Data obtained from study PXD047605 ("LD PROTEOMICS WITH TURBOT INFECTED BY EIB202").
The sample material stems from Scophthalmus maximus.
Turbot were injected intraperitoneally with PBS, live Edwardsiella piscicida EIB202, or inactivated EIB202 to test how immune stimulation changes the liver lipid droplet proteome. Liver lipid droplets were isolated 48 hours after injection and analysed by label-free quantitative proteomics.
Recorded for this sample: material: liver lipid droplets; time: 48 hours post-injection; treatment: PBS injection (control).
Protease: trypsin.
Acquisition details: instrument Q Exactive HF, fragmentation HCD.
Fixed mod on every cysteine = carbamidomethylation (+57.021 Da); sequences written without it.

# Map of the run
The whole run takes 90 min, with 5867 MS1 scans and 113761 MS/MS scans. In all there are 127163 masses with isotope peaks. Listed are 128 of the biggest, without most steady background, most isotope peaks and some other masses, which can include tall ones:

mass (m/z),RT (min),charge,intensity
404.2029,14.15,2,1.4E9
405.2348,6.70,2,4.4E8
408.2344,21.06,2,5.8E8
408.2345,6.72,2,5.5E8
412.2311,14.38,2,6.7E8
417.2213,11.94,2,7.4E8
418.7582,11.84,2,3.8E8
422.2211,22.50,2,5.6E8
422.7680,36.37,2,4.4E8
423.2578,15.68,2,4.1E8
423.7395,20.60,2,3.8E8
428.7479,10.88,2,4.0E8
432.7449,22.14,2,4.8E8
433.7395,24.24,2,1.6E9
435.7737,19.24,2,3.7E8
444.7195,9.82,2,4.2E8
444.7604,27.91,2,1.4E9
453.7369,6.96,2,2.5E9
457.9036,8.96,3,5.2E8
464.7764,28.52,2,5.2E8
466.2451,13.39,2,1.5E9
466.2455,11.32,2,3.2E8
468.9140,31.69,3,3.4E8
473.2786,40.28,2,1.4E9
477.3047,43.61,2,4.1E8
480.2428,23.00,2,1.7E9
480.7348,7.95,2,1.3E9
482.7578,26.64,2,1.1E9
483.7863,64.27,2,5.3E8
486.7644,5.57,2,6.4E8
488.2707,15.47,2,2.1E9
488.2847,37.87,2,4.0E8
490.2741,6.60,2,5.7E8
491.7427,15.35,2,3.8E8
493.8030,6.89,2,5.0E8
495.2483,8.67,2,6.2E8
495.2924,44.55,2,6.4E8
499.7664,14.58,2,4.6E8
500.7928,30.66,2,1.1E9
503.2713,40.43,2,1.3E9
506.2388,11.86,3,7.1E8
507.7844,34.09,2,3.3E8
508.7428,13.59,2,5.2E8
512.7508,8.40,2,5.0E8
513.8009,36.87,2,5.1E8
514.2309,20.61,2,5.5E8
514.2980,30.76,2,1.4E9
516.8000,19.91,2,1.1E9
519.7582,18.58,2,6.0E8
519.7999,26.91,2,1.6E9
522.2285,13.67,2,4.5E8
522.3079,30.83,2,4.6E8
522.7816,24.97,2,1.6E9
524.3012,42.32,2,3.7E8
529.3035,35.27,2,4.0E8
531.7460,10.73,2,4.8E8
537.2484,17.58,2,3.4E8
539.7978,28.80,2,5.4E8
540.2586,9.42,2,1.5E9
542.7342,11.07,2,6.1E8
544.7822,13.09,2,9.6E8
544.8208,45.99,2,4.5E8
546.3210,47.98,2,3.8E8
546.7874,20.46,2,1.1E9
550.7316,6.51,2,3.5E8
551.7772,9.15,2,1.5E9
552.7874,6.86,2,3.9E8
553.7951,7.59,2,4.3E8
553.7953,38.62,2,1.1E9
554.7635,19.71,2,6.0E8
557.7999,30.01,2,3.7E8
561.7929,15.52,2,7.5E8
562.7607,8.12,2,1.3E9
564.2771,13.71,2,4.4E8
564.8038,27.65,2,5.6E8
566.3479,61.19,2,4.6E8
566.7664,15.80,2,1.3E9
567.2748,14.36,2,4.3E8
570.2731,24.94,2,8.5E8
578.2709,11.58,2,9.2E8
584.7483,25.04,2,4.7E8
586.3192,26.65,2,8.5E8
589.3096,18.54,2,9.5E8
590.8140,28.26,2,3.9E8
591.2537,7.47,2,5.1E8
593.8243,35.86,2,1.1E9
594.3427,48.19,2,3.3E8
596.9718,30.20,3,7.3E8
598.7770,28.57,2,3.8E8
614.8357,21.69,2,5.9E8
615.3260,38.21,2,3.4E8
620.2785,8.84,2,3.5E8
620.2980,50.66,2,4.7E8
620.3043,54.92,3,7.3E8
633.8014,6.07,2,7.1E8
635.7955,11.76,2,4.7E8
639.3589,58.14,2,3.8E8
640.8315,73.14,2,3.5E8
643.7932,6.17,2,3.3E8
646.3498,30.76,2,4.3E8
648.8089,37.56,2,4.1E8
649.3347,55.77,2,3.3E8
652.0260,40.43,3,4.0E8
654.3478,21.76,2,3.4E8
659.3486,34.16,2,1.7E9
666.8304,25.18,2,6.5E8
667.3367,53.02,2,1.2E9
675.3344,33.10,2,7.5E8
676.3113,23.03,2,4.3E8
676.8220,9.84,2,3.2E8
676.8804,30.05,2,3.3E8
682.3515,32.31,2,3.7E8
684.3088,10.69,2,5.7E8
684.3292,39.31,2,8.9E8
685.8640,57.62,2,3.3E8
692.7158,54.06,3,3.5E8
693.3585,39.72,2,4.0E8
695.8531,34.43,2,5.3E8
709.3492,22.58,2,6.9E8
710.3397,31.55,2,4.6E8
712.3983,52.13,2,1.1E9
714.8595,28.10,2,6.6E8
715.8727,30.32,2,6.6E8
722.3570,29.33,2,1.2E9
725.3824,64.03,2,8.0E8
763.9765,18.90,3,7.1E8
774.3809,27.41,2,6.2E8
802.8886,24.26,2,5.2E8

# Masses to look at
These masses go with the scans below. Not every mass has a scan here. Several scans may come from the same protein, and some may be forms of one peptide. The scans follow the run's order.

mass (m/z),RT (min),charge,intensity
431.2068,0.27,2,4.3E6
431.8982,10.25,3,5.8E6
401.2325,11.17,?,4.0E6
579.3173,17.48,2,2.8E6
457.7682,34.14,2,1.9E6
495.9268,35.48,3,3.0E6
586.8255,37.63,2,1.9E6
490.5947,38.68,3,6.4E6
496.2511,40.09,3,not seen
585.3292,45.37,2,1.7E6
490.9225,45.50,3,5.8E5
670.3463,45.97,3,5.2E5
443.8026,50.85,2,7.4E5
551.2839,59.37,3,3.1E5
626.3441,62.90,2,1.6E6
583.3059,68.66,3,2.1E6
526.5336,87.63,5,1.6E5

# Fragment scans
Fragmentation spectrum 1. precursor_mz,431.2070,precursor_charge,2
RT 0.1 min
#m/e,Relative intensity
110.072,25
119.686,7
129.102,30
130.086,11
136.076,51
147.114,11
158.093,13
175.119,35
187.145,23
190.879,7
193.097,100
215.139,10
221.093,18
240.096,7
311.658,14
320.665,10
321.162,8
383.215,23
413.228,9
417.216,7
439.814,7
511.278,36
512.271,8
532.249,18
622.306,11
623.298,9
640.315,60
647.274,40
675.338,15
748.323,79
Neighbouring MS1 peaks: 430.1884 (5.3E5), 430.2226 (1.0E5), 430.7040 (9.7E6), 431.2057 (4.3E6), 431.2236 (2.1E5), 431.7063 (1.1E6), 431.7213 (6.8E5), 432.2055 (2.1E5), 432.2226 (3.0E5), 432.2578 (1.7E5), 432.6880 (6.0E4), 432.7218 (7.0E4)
Assignment: ITDDNQR (confident, 99%)
Source protein: Filamin B (FLNB, A0A8D3E788)
Fragment ions: y1 +R (175.119) | y3 +NQ (417.216) | y4 +D (532.249) | y5 +D (647.274) | y6 +T (748.323) | b2 +IT (215.139) | y1-NH3 (158.093) | a2 (187.145)

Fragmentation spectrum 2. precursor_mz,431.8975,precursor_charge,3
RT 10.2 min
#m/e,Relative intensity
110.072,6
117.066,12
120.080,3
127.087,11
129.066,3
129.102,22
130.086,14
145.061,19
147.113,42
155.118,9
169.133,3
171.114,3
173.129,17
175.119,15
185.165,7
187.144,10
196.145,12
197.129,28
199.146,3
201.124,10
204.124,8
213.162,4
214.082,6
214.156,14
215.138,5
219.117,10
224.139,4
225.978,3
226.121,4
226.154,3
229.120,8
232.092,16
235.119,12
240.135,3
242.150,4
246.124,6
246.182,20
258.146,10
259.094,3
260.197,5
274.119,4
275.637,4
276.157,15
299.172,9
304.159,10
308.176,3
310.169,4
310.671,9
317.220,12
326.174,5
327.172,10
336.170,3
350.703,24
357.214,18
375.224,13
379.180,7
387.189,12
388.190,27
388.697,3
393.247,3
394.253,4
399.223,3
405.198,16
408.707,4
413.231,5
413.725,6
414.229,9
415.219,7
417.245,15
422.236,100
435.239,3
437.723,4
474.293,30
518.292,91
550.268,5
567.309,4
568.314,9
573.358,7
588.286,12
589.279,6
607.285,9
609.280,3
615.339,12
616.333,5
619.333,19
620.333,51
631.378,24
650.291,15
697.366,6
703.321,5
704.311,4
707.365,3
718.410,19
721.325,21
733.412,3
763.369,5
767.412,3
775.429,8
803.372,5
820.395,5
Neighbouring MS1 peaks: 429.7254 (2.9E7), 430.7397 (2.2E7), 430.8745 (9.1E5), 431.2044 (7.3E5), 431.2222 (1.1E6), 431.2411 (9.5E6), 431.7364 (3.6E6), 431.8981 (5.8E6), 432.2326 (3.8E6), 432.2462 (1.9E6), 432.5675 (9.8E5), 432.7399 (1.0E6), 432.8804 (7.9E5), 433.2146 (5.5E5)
Assignment: no peptide assigned
Several fragments fit a peptide of similar m/z: SGSITIER/2 at m/z 431.74, with b2 (145.061) | y1 (175.119) | b3 (232.092) | y3 (417.245) | y4 (518.292) | y5 (631.378) | y6 (718.410) | y7 (775.429)

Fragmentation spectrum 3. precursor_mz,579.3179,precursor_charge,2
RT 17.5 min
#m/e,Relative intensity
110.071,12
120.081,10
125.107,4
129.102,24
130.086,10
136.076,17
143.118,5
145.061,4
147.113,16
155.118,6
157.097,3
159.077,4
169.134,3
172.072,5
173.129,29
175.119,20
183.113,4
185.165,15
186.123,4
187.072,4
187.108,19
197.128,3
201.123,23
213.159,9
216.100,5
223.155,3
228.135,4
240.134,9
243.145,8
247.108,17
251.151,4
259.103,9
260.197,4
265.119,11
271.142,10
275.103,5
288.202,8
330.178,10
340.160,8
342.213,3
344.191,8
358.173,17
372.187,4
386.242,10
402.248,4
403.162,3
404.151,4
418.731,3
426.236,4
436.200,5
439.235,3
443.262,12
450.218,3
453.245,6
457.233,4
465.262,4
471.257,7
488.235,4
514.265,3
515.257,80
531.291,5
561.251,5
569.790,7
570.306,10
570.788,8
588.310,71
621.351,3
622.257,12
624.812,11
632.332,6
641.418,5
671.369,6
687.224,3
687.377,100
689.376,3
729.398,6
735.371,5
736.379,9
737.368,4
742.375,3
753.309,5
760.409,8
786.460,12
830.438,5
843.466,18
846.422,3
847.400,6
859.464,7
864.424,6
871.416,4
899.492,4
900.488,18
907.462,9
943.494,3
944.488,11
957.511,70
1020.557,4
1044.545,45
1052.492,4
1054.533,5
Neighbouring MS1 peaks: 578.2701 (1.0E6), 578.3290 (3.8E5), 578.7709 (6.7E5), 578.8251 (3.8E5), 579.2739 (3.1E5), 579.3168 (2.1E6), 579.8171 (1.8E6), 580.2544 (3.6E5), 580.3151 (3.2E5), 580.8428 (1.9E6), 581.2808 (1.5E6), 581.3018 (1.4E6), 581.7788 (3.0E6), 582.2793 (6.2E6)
Assignment: LSGGGVVGENIR (confident, 99%)
Source protein: Putative NAC-alpha domain-containing protein 1 (SMAX5B_011819, A0A2U9AYM4)
Fragment ions: y1 +R (175.119) | y2 +I (288.202) | y3 +N (402.248) | y4 +E (531.291) | y5 +G (588.310) | y6 +V (687.377) | y6++ (344.191) | y8 +GV (843.466) | y9 +G (900.488) | y10 +G (957.511) | y11 +S (1044.545) | b2 +LS (201.123) | b5 +GGG (372.187) | b6 +V (471.257) | y4-NH3 (514.265) | b2-H2O (183.113) | b3-H2O (240.134) | b6-H2O (453.245) | a2 (173.129) | a6 (443.262) | p-H2O++ (570.306) | internal-GV-CO (129.102) | internal-SG (145.061) | internal-GV (157.097) | internal-GE-CO (159.077) | internal-GGG (172.072) | internal-GE (187.072) | internal-NI (228.135) | internal-SGGG (259.103) | internal-GGGV (271.142)

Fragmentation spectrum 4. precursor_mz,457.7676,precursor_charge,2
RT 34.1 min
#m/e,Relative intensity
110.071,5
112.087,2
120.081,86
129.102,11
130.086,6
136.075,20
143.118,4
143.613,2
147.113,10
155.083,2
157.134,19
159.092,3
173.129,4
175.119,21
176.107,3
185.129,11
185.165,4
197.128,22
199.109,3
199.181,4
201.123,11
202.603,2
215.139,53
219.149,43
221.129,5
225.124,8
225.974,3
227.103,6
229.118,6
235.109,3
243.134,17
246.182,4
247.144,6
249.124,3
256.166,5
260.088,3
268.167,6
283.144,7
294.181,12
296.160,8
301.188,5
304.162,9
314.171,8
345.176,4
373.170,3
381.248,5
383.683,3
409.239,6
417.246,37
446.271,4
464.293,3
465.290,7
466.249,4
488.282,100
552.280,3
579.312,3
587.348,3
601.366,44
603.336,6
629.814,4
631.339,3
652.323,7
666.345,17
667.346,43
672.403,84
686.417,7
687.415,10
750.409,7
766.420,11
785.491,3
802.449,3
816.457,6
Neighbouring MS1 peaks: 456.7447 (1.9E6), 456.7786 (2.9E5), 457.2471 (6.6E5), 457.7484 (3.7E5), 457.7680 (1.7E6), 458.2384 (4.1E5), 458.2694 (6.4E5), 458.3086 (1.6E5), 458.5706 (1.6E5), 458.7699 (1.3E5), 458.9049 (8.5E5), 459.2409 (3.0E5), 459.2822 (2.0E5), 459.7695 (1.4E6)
Assignment: ELALALER (confident, 99%)
Source protein: SAP domain-containing protein (F2P81_000976, A0A6A4TMF7)
Fragment ions: y1 +R (175.119) | y2 +E (304.162) | y3 +L (417.246) | y4 +A (488.282) | y5 +L (601.366) | y5++ (301.188) | y6 +A (672.403) | y7 +L (785.491) | b2 +EL (243.134) | b3 +A (314.171) | b2-H2O (225.124) | b3-H2O (296.160) | a2 (215.139) | internal-LA-CO (157.134) | internal-LA (185.129) | internal-ALA (256.166) | imm R-NH3 (112.087)

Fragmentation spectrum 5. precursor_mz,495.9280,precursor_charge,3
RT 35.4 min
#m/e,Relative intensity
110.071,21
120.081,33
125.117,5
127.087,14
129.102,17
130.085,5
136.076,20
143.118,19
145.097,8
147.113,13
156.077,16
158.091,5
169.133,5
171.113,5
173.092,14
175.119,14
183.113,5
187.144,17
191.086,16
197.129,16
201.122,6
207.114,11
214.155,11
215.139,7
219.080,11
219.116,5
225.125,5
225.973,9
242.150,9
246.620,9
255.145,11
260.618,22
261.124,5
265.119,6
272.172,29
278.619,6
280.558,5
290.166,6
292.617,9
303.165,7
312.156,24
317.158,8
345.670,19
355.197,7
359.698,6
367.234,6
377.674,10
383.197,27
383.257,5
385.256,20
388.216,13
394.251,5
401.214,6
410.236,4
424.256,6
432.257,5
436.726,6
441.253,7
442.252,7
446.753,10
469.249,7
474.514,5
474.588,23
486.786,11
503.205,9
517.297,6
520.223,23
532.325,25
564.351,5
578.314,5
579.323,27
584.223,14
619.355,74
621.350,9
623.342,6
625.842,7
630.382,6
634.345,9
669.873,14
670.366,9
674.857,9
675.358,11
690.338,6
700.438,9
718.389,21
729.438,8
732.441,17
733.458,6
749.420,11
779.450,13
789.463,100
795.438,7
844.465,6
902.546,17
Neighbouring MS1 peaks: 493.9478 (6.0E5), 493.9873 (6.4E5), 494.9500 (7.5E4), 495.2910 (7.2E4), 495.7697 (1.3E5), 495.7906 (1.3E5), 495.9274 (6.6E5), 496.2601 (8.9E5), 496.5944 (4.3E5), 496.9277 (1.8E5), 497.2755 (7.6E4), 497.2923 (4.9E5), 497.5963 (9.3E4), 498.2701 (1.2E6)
Assignment: M[Oxidation]ANNHIGISFIPR (confident, 99%)
Source protein: Filamin B (FLNB, A0A8D3E788)
Fragment ions: y1 +R (175.119) | y2 +P (272.172) | y3 +I (385.256) | y4 +F (532.325) | y5 +S (619.355) | y6 +I (732.441) | y7 +G (789.463) | y8 +I (902.546) | y11++ +NNH (634.345) | y12++ +A (669.873) | b2 +M[Oxidation]A (219.080) | b5 +NNH (584.223) | b5++ (292.617) | y1-NH3 (158.091) | y2-NH3 (255.145) | y11-NH3++ (625.842) | b5-CH4SO (520.223) | b7-CH4SO (690.338) | a2 (191.086) | imm H (110.071) | imm F (120.081)

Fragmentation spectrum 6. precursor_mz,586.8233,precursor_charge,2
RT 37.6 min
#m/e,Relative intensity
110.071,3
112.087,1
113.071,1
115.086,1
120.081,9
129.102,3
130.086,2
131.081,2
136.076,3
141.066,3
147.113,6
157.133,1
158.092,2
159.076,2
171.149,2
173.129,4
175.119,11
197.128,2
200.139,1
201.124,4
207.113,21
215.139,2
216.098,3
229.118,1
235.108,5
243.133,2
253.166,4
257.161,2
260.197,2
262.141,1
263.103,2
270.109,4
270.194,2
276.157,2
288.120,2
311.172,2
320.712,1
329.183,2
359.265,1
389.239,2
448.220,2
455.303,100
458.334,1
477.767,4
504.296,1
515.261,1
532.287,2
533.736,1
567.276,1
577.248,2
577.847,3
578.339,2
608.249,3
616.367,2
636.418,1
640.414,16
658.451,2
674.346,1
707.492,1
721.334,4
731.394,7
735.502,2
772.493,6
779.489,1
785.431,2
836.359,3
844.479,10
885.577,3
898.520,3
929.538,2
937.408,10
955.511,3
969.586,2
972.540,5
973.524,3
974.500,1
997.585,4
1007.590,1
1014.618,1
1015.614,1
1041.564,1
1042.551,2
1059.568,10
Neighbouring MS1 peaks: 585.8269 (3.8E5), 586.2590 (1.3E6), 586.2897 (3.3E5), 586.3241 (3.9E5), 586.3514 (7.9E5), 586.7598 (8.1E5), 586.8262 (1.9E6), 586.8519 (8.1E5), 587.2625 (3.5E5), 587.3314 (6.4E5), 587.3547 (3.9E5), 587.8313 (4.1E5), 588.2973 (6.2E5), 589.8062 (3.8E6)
Assignment: ISQLDNILEK (fairly confident, 90%)
Source protein: Putative NAC-alpha domain-containing protein 1 (SMAX5B_011819, A0A2U9AYM4)
Fragment ions: y1 +K (147.113) | y2 +E (276.157) | y3 +L (389.239) | y5 +NI (616.367) | y6 +D (731.394) | y7 +L (844.479) | y8 +Q (972.540) | y9 +S (1059.568) | b2 +IS (201.124) | b3 +Q (329.183) | y1-H2O (129.102) | y1-NH3 (130.086) | y8-NH3 (955.511) | y8-H2O++ (477.767) | y9-H2O (1041.564) | y9-NH3 (1042.551) | b3-H2O (311.172) | a2 (173.129)

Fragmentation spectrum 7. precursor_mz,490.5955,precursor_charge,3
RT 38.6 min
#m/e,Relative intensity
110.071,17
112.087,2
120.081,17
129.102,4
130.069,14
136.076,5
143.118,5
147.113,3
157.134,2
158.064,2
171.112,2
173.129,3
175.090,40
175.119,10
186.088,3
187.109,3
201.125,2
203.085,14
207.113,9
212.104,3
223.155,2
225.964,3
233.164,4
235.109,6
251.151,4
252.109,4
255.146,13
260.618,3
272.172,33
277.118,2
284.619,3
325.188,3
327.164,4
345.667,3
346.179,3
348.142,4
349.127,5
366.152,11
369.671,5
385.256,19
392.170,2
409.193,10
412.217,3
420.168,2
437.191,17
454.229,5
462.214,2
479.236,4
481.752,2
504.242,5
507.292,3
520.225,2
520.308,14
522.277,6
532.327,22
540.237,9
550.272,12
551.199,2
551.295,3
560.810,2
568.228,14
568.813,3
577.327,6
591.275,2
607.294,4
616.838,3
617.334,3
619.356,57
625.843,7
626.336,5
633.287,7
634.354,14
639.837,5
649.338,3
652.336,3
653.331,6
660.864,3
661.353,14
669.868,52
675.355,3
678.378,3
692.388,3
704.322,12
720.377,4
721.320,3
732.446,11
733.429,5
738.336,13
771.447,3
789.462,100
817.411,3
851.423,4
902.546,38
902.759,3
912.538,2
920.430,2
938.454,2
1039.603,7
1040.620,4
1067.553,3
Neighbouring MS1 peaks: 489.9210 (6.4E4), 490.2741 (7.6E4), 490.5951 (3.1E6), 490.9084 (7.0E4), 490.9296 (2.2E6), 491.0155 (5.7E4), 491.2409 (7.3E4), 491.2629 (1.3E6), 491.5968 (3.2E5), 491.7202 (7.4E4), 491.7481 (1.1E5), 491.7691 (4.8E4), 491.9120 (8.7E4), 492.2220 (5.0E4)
Relative to scan 5, the neutral mass is about 16.00 Da lighter. Shared peaks include scan 5's y3, y4, y5, y6, y7, y8, y11++ and y12++. Moved by the same mass, divided by the ion's charge: scan 5's b2 to 203.085, b5 to 568.228, b5++ to 284.619.
Assignment: MANNHIGISFIPR (confident, 99%)
Source protein: Filamin B (FLNB, A0A8D3E788)
Fragment ions: y1 +R (175.119) | y2 +P (272.172) | y3 +I (385.256) | y4 +F (532.327) | y5 +S (619.356) | y6 +I (732.446) | y7 +G (789.462) | y8 +I (902.546) | y9 +H (1039.603) | y9++ (520.308) | y10++ +N (577.327) | y11++ +N (634.354) | y12++ +A (669.868) | b2 +MA (203.085) | b5 +NNH (568.228) | b5++ (284.619) | b7 +IG (738.336) | b7++ (369.671) | b8 +I (851.423) | b9 +S (938.454) | y2-NH3 (255.146) | y7-H2O (771.447) | y10-NH3++ (568.813) | y11-NH3++ (625.843) | y12-H2O++ (660.864) | y12-NH3++ (661.353) | b5-NH3 (551.199) | a2 (175.090) | a5 (540.237) | internal-IG-CO (143.118) | internal-IG (171.112) | internal-IS-CO (173.129) | internal-AN (186.088) | internal-IS (201.125) | internal-SF-CO (207.113) | internal-HI-CO (223.155) | internal-SF (235.109) | internal-HI (251.151) | internal-NH (252.109) | internal-NNH (366.152) | internal-ANNH (437.191) | internal-NNHI (479.236) | imm H (110.071) | imm R-NH3 (112.087) | imm F (120.081)

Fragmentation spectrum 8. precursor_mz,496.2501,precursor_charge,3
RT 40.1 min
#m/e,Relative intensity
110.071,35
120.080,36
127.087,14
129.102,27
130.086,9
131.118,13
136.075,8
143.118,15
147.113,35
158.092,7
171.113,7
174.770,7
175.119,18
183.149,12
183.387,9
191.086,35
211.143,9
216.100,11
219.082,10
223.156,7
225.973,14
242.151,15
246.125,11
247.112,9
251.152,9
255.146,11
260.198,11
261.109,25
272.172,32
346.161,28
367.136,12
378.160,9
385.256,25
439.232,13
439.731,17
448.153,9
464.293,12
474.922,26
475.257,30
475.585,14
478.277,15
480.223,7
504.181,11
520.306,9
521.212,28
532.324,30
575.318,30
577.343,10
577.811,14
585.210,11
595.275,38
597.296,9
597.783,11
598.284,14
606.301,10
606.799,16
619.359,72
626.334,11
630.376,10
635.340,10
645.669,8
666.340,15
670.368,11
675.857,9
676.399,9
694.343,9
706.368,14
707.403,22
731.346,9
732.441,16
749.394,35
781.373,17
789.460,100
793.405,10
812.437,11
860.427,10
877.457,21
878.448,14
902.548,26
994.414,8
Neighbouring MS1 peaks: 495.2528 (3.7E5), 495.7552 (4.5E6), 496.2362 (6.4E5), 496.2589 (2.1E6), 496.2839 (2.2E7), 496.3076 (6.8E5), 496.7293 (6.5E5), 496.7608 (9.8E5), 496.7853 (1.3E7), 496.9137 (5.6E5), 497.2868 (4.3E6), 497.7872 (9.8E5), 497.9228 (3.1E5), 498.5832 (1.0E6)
Relative to scan 5, this peptide measures about 0.97 Da heavier. The peaks in common include scan 5's y1, y2, y3, y4, y5, y6, y7 and y8. Moved by the same mass, divided by the ion's charge: that scan's y12++ to 670.368.
Assignment: M[Oxidation]ANN[Deamidated]HIGISFIPR (tentative, 60%); alternatively M[Oxidation]AN[Deamidated]NHIGISFIPR (doubtful, 30%)
Too few site-determining ions to place the modification firmly.
Source protein: Filamin B (FLNB, A0A8D3E788)
Fragment ions, taking the likeliest candidate: y1 +R (175.119) | y2 +P (272.172) | y3 +I (385.256) | y4 +F (532.324) | y5 +S (619.359) | y6 +I (732.441) | y7 +G (789.460) | y8 +I (902.548) | y9++ +H (520.306) | y12++ +ANN[Deamidated] (670.368) | b2 +M[Oxidation]A (219.082) | b4 +NN[Deamidated] (448.153) | b5 +H (585.210) | b7++ +IG (378.160) | y1-NH3 (158.092) | y2-NH3 (255.146) | y11-NH3++ (626.334) | b5-CH4SO (521.212) | a2 (191.086) | p-CH4SO+++ (474.922) | internal-NN[Deamidated]H (367.136) | internal-NN[Deamidated]HI (480.223) | imm H (110.071) | imm F (120.080) | p-CH4SO+++ iso1 (475.257)

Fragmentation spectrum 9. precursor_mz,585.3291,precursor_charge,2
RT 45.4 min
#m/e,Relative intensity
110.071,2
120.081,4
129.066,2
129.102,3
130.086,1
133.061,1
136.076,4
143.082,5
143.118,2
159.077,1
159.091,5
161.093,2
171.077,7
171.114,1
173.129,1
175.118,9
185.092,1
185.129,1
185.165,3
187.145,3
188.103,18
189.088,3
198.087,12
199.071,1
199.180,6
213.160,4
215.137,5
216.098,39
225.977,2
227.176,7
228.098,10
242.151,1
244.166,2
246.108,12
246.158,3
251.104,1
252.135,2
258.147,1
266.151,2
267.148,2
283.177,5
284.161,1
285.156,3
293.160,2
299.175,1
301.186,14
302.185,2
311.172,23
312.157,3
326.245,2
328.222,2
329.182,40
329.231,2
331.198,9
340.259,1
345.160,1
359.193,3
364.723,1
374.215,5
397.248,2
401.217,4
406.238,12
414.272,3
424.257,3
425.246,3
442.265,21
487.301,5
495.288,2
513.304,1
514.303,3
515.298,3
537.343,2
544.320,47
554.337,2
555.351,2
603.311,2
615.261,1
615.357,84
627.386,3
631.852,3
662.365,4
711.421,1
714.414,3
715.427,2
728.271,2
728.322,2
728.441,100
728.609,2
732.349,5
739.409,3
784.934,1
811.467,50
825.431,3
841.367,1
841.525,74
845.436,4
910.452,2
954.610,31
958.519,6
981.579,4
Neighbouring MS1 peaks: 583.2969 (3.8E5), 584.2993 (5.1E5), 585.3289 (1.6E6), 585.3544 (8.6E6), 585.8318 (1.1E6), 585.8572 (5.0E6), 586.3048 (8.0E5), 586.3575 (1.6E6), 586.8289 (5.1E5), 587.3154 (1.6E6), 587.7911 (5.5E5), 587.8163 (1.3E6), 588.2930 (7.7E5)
Assignment: TSGLPSLLPER (confident, 99%)
Source protein: SAP domain-containing protein (F2P81_000976, A0A6A4TMF7)
Fragment ions: y1 +R (175.118) | y3 +PE (401.217) | y4 +L (514.303) | y5 +L (627.386) | y6 +S (714.414) | y7 +P (811.467) | y7++ (406.238) | y9 +GL (981.579) | b2 +TS (189.088) | b3 +G (246.108) | b4 +L (359.193) | b2-H2O (171.077) | b3-H2O (228.098) | a2 (161.093) | a4 (331.198)
Further peaks fit a co-eluting peptide: NTLLIAGLQAR/2 at m/z 585.35, with b2 (216.098) | y2 (246.158) | b3 (329.182) | y3 (374.215) | b4 (442.265) | y4 (487.301) | y5 (544.320) | b5 (555.351) | y6 (615.357) | y7 (728.441) | y8 (841.525) | y9 (954.610)

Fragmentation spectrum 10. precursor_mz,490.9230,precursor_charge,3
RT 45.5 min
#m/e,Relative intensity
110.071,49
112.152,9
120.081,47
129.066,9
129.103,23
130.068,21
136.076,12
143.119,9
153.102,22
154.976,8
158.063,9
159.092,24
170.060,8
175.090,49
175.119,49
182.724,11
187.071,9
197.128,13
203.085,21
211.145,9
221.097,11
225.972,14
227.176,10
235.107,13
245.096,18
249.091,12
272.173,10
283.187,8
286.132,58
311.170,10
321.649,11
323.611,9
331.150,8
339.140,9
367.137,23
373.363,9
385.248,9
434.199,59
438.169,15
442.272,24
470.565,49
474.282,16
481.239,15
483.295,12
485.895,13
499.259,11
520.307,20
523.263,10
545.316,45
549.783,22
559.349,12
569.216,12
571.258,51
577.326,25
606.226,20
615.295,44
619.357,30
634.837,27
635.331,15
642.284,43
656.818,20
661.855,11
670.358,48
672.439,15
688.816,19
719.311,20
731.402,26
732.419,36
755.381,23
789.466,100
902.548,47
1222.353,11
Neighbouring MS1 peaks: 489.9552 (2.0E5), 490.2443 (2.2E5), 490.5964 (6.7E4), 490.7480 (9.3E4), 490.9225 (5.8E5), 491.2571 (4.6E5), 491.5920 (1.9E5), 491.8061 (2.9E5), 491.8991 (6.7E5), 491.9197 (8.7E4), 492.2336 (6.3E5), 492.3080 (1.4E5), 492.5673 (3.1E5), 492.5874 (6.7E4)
Relative to scan 7, this peptide measures about 0.98 Da heavier. The peaks in common include scan 7's y1, y2, y3, y5, y7, y8, y9++ and y10++. Shifted by that mass, divided by the ion's charge: that scan's b5 to 569.216, y11++ to 634.837, y12++ to 670.358.
Assignment: MAN[Deamidated]NHIGISFIPR (fairly confident, 90%); alternatively MANN[Deamidated]HIGISFIPR (doubtful, 5%)
Too few site-determining ions to place the modification firmly.
Source protein: Filamin B (FLNB, A0A8D3E788)
Fragment ions, taking the likeliest candidate: y1 +R (175.119) | y2 +P (272.173) | y3 +I (385.248) | y5 +SF (619.357) | y7 +GI (789.466) | y8 +I (902.548) | y9++ +H (520.307) | y10++ +N (577.326) | y11++ +N[Deamidated] (634.837) | y12++ +A (670.358) | b2 +MA (203.085) | b5 +N[Deamidated]NH (569.216) | y12-NH3++ (661.855) | a2 (175.090) | internal-N[Deamidated]NH (367.137) | imm H (110.071) | imm F (120.081)

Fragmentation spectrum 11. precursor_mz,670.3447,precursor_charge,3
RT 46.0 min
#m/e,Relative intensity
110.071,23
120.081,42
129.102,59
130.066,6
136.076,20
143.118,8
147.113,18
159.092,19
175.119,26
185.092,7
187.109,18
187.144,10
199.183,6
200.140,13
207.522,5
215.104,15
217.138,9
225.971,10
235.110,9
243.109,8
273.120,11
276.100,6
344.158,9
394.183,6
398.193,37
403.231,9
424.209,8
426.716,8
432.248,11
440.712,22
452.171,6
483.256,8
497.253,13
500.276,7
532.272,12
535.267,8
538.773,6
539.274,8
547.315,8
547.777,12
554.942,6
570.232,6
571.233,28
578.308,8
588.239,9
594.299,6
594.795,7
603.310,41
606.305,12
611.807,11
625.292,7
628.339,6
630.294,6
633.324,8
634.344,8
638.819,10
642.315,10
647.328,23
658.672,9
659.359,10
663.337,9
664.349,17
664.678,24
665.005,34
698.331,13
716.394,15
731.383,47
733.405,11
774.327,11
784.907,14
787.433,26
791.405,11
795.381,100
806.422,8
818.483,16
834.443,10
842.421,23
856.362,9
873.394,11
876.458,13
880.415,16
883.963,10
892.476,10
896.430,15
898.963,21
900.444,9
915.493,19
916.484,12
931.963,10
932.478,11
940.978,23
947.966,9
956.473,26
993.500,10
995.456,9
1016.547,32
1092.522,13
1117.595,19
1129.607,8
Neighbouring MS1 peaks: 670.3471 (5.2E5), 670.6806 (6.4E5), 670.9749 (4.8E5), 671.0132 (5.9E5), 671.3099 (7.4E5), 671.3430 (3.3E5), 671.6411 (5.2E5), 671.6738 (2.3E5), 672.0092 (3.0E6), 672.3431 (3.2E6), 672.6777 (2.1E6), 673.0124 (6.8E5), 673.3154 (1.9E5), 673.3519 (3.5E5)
Assignment: KEELQDHLTQALAEIDR (fairly confident, 90%)
Source protein: selenide, water dikinase (SMAX5B_015288, A0A2U9BXW6)
Fragment ions: y1 +R (175.119) | y3 +ID (403.231) | y4 +E (532.272) | y5 +A (603.310) | y6 +L (716.394) | y7 +A (787.433) | y8 +Q (915.493) | y9 +T (1016.547) | y10 +L (1129.607) | y15++ (876.458) | y16++ +E (940.978) | b4 (500.276) | b5 +Q (628.339) | b7 +DH (880.415) | b7++ (440.712) | b8 +L (993.500) | b8++ (497.253) | b9++ +T (547.777) | b10++ +Q (611.807) | b11++ +A (647.328) | y2-NH3 (273.120) | y16-H2O++ (931.963) | b3-H2O++ (185.092) | b9-H2O++ (538.773) | b11-NH3++ (638.819) | p-H2O+++ (664.349) | p-NH3+++ (664.678) | imm H (110.071) | b9-H2O++ iso1 (539.274)
Further peaks fit a co-eluting peptide: TGNWEWVNQTPYVM[Oxidation]NR/3 at m/z 670.98, with y4 (535.267) | b5 (588.239) | y5 (698.331) | b6 (774.327) | y6 (795.381) | b7 (873.394) | y7 (896.430)

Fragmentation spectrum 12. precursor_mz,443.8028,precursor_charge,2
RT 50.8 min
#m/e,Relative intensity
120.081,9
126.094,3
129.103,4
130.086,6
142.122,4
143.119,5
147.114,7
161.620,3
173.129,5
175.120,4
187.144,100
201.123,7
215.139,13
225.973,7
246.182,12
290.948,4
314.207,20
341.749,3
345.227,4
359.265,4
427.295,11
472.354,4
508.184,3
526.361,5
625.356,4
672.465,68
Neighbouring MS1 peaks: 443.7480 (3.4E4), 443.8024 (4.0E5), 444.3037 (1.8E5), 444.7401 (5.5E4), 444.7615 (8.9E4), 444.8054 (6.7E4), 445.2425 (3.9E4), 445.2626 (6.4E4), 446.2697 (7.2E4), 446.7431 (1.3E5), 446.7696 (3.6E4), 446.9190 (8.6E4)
Assignment: TISLLIVK (confident, 99%)
Source protein: Putative NAC-alpha domain-containing protein 1 (SMAX5B_011819, A0A2U9AYM4)
Fragment ions: y1 +K (147.114) | y2 +V (246.182) | y3 +I (359.265) | y4 +L (472.354) | y6 +SL (672.465) | b2 +TI (215.139) | y1-H2O (129.103) | y1-NH3 (130.086) | a2 (187.144) | internal-IS-CO (173.129) | internal-IS (201.123) | internal-ISL (314.207) | internal-ISLL (427.295)

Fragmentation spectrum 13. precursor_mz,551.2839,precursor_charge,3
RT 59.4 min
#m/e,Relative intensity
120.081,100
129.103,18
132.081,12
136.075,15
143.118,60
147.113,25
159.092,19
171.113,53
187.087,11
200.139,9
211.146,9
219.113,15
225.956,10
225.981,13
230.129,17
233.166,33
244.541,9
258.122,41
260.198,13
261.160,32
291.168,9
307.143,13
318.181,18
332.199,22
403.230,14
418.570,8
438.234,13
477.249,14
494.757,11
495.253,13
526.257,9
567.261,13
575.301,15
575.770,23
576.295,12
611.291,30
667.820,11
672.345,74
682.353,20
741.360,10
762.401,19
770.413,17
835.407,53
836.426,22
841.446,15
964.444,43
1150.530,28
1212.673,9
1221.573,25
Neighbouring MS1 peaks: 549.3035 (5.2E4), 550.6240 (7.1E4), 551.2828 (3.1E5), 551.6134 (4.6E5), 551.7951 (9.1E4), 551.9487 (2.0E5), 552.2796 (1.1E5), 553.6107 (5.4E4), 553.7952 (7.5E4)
Assignment: VAFLAWEYPHFGSK (fairly confident, 90%)
Source protein: Putative NAC-alpha domain-containing protein 1 (SMAX5B_011819, A0A2U9AYM4)
Fragment ions: y1 +K (147.113) | y3 +GS (291.168) | y4 +F (438.234) | y5 +H (575.301) | y6 +P (672.345) | y7 +Y (835.407) | y8 +E (964.444) | y9 +W (1150.530) | y9++ (575.770) | y10 +A (1221.573) | y10++ (611.291) | y11++ +L (667.820) | y12++ +F (741.360) | b2 +VA (171.113) | b3 +F (318.181) | y1-H2O (129.103) | y9-NH3++ (567.261) | a2 (143.118) | internal-AF (219.113) | internal-AW-CO (230.129) | internal-FL-CO (233.166) | internal-AW (258.122) | internal-FL (261.160) | internal-AFL (332.199) | imm F (120.081) | imm Y (136.075) | imm W (159.092)

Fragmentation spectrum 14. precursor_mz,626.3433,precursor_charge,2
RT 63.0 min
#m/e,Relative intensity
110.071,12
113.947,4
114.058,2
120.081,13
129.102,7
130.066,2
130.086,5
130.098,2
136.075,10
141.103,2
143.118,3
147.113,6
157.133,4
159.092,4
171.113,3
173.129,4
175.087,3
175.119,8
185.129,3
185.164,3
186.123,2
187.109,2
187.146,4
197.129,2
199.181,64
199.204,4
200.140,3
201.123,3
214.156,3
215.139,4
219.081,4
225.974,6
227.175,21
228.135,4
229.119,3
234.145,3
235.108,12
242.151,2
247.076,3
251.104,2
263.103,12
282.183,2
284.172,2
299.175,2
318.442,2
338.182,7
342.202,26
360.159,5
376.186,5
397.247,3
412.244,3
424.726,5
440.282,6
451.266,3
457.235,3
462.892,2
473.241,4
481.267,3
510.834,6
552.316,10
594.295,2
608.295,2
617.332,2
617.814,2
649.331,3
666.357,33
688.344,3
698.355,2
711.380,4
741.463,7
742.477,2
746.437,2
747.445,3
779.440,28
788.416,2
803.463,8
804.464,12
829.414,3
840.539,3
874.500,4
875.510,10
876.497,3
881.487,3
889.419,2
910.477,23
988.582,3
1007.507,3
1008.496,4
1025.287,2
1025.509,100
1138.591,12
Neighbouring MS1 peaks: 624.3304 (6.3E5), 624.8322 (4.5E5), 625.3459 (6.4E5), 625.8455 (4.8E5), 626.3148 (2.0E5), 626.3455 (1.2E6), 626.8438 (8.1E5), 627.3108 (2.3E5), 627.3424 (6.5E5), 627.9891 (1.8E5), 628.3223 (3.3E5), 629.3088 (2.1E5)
Assignment: LLDMLNTLYR (confident, 99%)
Source protein: Putative NAC-alpha domain-containing protein 1 (SMAX5B_011819, A0A2U9AYM4)
Fragment ions: y1 +R (175.119) | y2 +Y (338.182) | y3 +L (451.266) | y4 +T (552.316) | y5 +N (666.357) | y6 +L (779.440) | y7 +M (910.477) | y8 +D (1025.509) | y9 +L (1138.591) | b2 +LL (227.175) | b3 +D (342.202) | b4 +M (473.241) | y5-NH3 (649.331) | a2 (199.181) | p-H2O++ (617.332) | internal-TL-CO (187.146) | internal-TL-H2O (197.129) | internal-LN-CO (200.140) | internal-LD-CO (201.123) | internal-TL (215.139) | internal-DM-CO (219.081) | internal-LN (228.135) | internal-LD (229.119) | internal-DM (247.076) | internal-LDM (360.159) | imm Y (136.075)
Further peaks fit a co-eluting peptide: DFLAGGISAAISK/2 at m/z 625.34, with y1 (147.113) | y2 (234.145) | b2 (263.103) | b3 (376.186) | y8 (746.437) | y9 (803.463) | y10 (874.500)

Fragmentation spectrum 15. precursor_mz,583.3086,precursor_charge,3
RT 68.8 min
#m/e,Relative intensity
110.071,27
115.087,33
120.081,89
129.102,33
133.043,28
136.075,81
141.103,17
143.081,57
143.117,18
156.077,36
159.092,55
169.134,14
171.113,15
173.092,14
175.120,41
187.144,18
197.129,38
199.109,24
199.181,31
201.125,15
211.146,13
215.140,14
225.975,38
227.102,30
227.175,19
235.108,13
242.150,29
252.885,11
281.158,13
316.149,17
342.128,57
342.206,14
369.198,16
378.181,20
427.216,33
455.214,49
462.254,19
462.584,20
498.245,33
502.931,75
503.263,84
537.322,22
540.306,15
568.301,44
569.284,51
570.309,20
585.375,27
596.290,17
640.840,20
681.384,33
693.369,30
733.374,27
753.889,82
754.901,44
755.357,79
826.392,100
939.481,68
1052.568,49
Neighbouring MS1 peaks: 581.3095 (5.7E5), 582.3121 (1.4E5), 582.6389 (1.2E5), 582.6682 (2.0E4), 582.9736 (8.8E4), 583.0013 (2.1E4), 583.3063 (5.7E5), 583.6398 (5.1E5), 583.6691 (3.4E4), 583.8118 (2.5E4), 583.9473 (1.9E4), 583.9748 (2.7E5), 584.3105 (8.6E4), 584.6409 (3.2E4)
Assignment: AAVPEDILLAWAEHGR (confident, 99%)
Source protein: Putative NAC-alpha domain-containing protein 1 (SMAX5B_011819, A0A2U9AYM4)
Fragment ions: y1 +R (175.120) | y3 +HG (369.198) | y4 +E (498.245) | y5 +A (569.284) | y6 +W (755.357) | y6++ (378.181) | y7 +A (826.392) | y8 +L (939.481) | y9 +L (1052.568) | y11++ +DI (640.840) | y13++ +PE (753.889) | y13+++ (502.931) | b2 +AA (143.081) | b3 +V (242.150) | a2 (115.087) | internal-PED (342.128) | internal-PEDI (455.214) | internal-PEDIL (568.301) | internal-PEDILL (681.384) | imm H (110.071) | imm W (159.092) | y13+++ iso1 (503.263)

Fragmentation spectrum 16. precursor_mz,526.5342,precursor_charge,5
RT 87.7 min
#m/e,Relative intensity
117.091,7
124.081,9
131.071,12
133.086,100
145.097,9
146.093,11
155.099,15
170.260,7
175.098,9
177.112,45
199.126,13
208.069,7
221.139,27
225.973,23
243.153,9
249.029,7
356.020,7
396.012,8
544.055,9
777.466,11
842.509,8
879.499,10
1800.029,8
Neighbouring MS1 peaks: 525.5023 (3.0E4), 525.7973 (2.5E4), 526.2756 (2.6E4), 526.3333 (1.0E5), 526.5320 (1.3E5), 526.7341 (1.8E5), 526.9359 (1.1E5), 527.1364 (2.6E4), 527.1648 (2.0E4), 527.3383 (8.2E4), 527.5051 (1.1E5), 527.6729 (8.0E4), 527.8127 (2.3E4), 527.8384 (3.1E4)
Assignment: no peptide assigned

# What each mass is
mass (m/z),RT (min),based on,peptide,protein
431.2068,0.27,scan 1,ITDDNQR,FLNB
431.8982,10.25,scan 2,no label,-
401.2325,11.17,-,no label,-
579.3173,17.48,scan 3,LSGGGVVGENIR,Putative NAC-alpha domain-containing protein 1 (A0A2U9AYM4)
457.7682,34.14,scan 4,ELALALER,SAP domain-containing protein (A0A6A4TMF7)
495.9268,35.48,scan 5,M[Oxidation]ANNHIGISFIPR,FLNB
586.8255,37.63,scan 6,ISQLDNILEK,Putative NAC-alpha domain-containing protein 1 (A0A2U9AYM4)
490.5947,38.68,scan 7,MANNHIGISFIPR,FLNB
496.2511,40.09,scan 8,M[Oxidation]ANN[Deamidated]HIGISFIPR (site uncertain),FLNB
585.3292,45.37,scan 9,TSGLPSLLPER,SAP domain-containing protein (A0A6A4TMF7)
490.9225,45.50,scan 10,MAN[Deamidated]NHIGISFIPR (site uncertain),FLNB
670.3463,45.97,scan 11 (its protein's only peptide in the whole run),KEELQDHLTQALAEIDR,"selenide, water dikinase (A0A2U9BXW6) (rests on one peptide)"
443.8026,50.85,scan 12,TISLLIVK,Putative NAC-alpha domain-containing protein 1 (A0A2U9AYM4)
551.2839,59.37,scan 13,VAFLAWEYPHFGSK,Putative NAC-alpha domain-containing protein 1 (A0A2U9AYM4)
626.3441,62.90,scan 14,LLDMLNTLYR,Putative NAC-alpha domain-containing protein 1 (A0A2U9AYM4)
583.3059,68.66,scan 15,AAVPEDILLAWAEHGR,Putative NAC-alpha domain-containing protein 1 (A0A2U9AYM4)
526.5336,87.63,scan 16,no label,-

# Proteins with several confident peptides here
- Scans 1, 5, 7, 8 and 10: 2 peptides of Filamin B (FLNB, A0A8D3E788). These scans cover residues 1892-1898 and 1941-1953 of its 2638 residues.
- Scans 3, 6, 12, 13, 14 and 15: 6 peptides of Putative NAC-alpha domain-containing protein 1 (SMAX5B_011819, A0A2U9AYM4). These scans cover residues 70-95, 127-136, 222-229, 439-450 and 550-563 of its 1526 residues.
- Scans 4 and 9: 2 peptides of SAP domain-containing protein (F2P81_000976, A0A6A4TMF7). These scans cover residues 502-509 and 1459-1469 of its 1671 residues.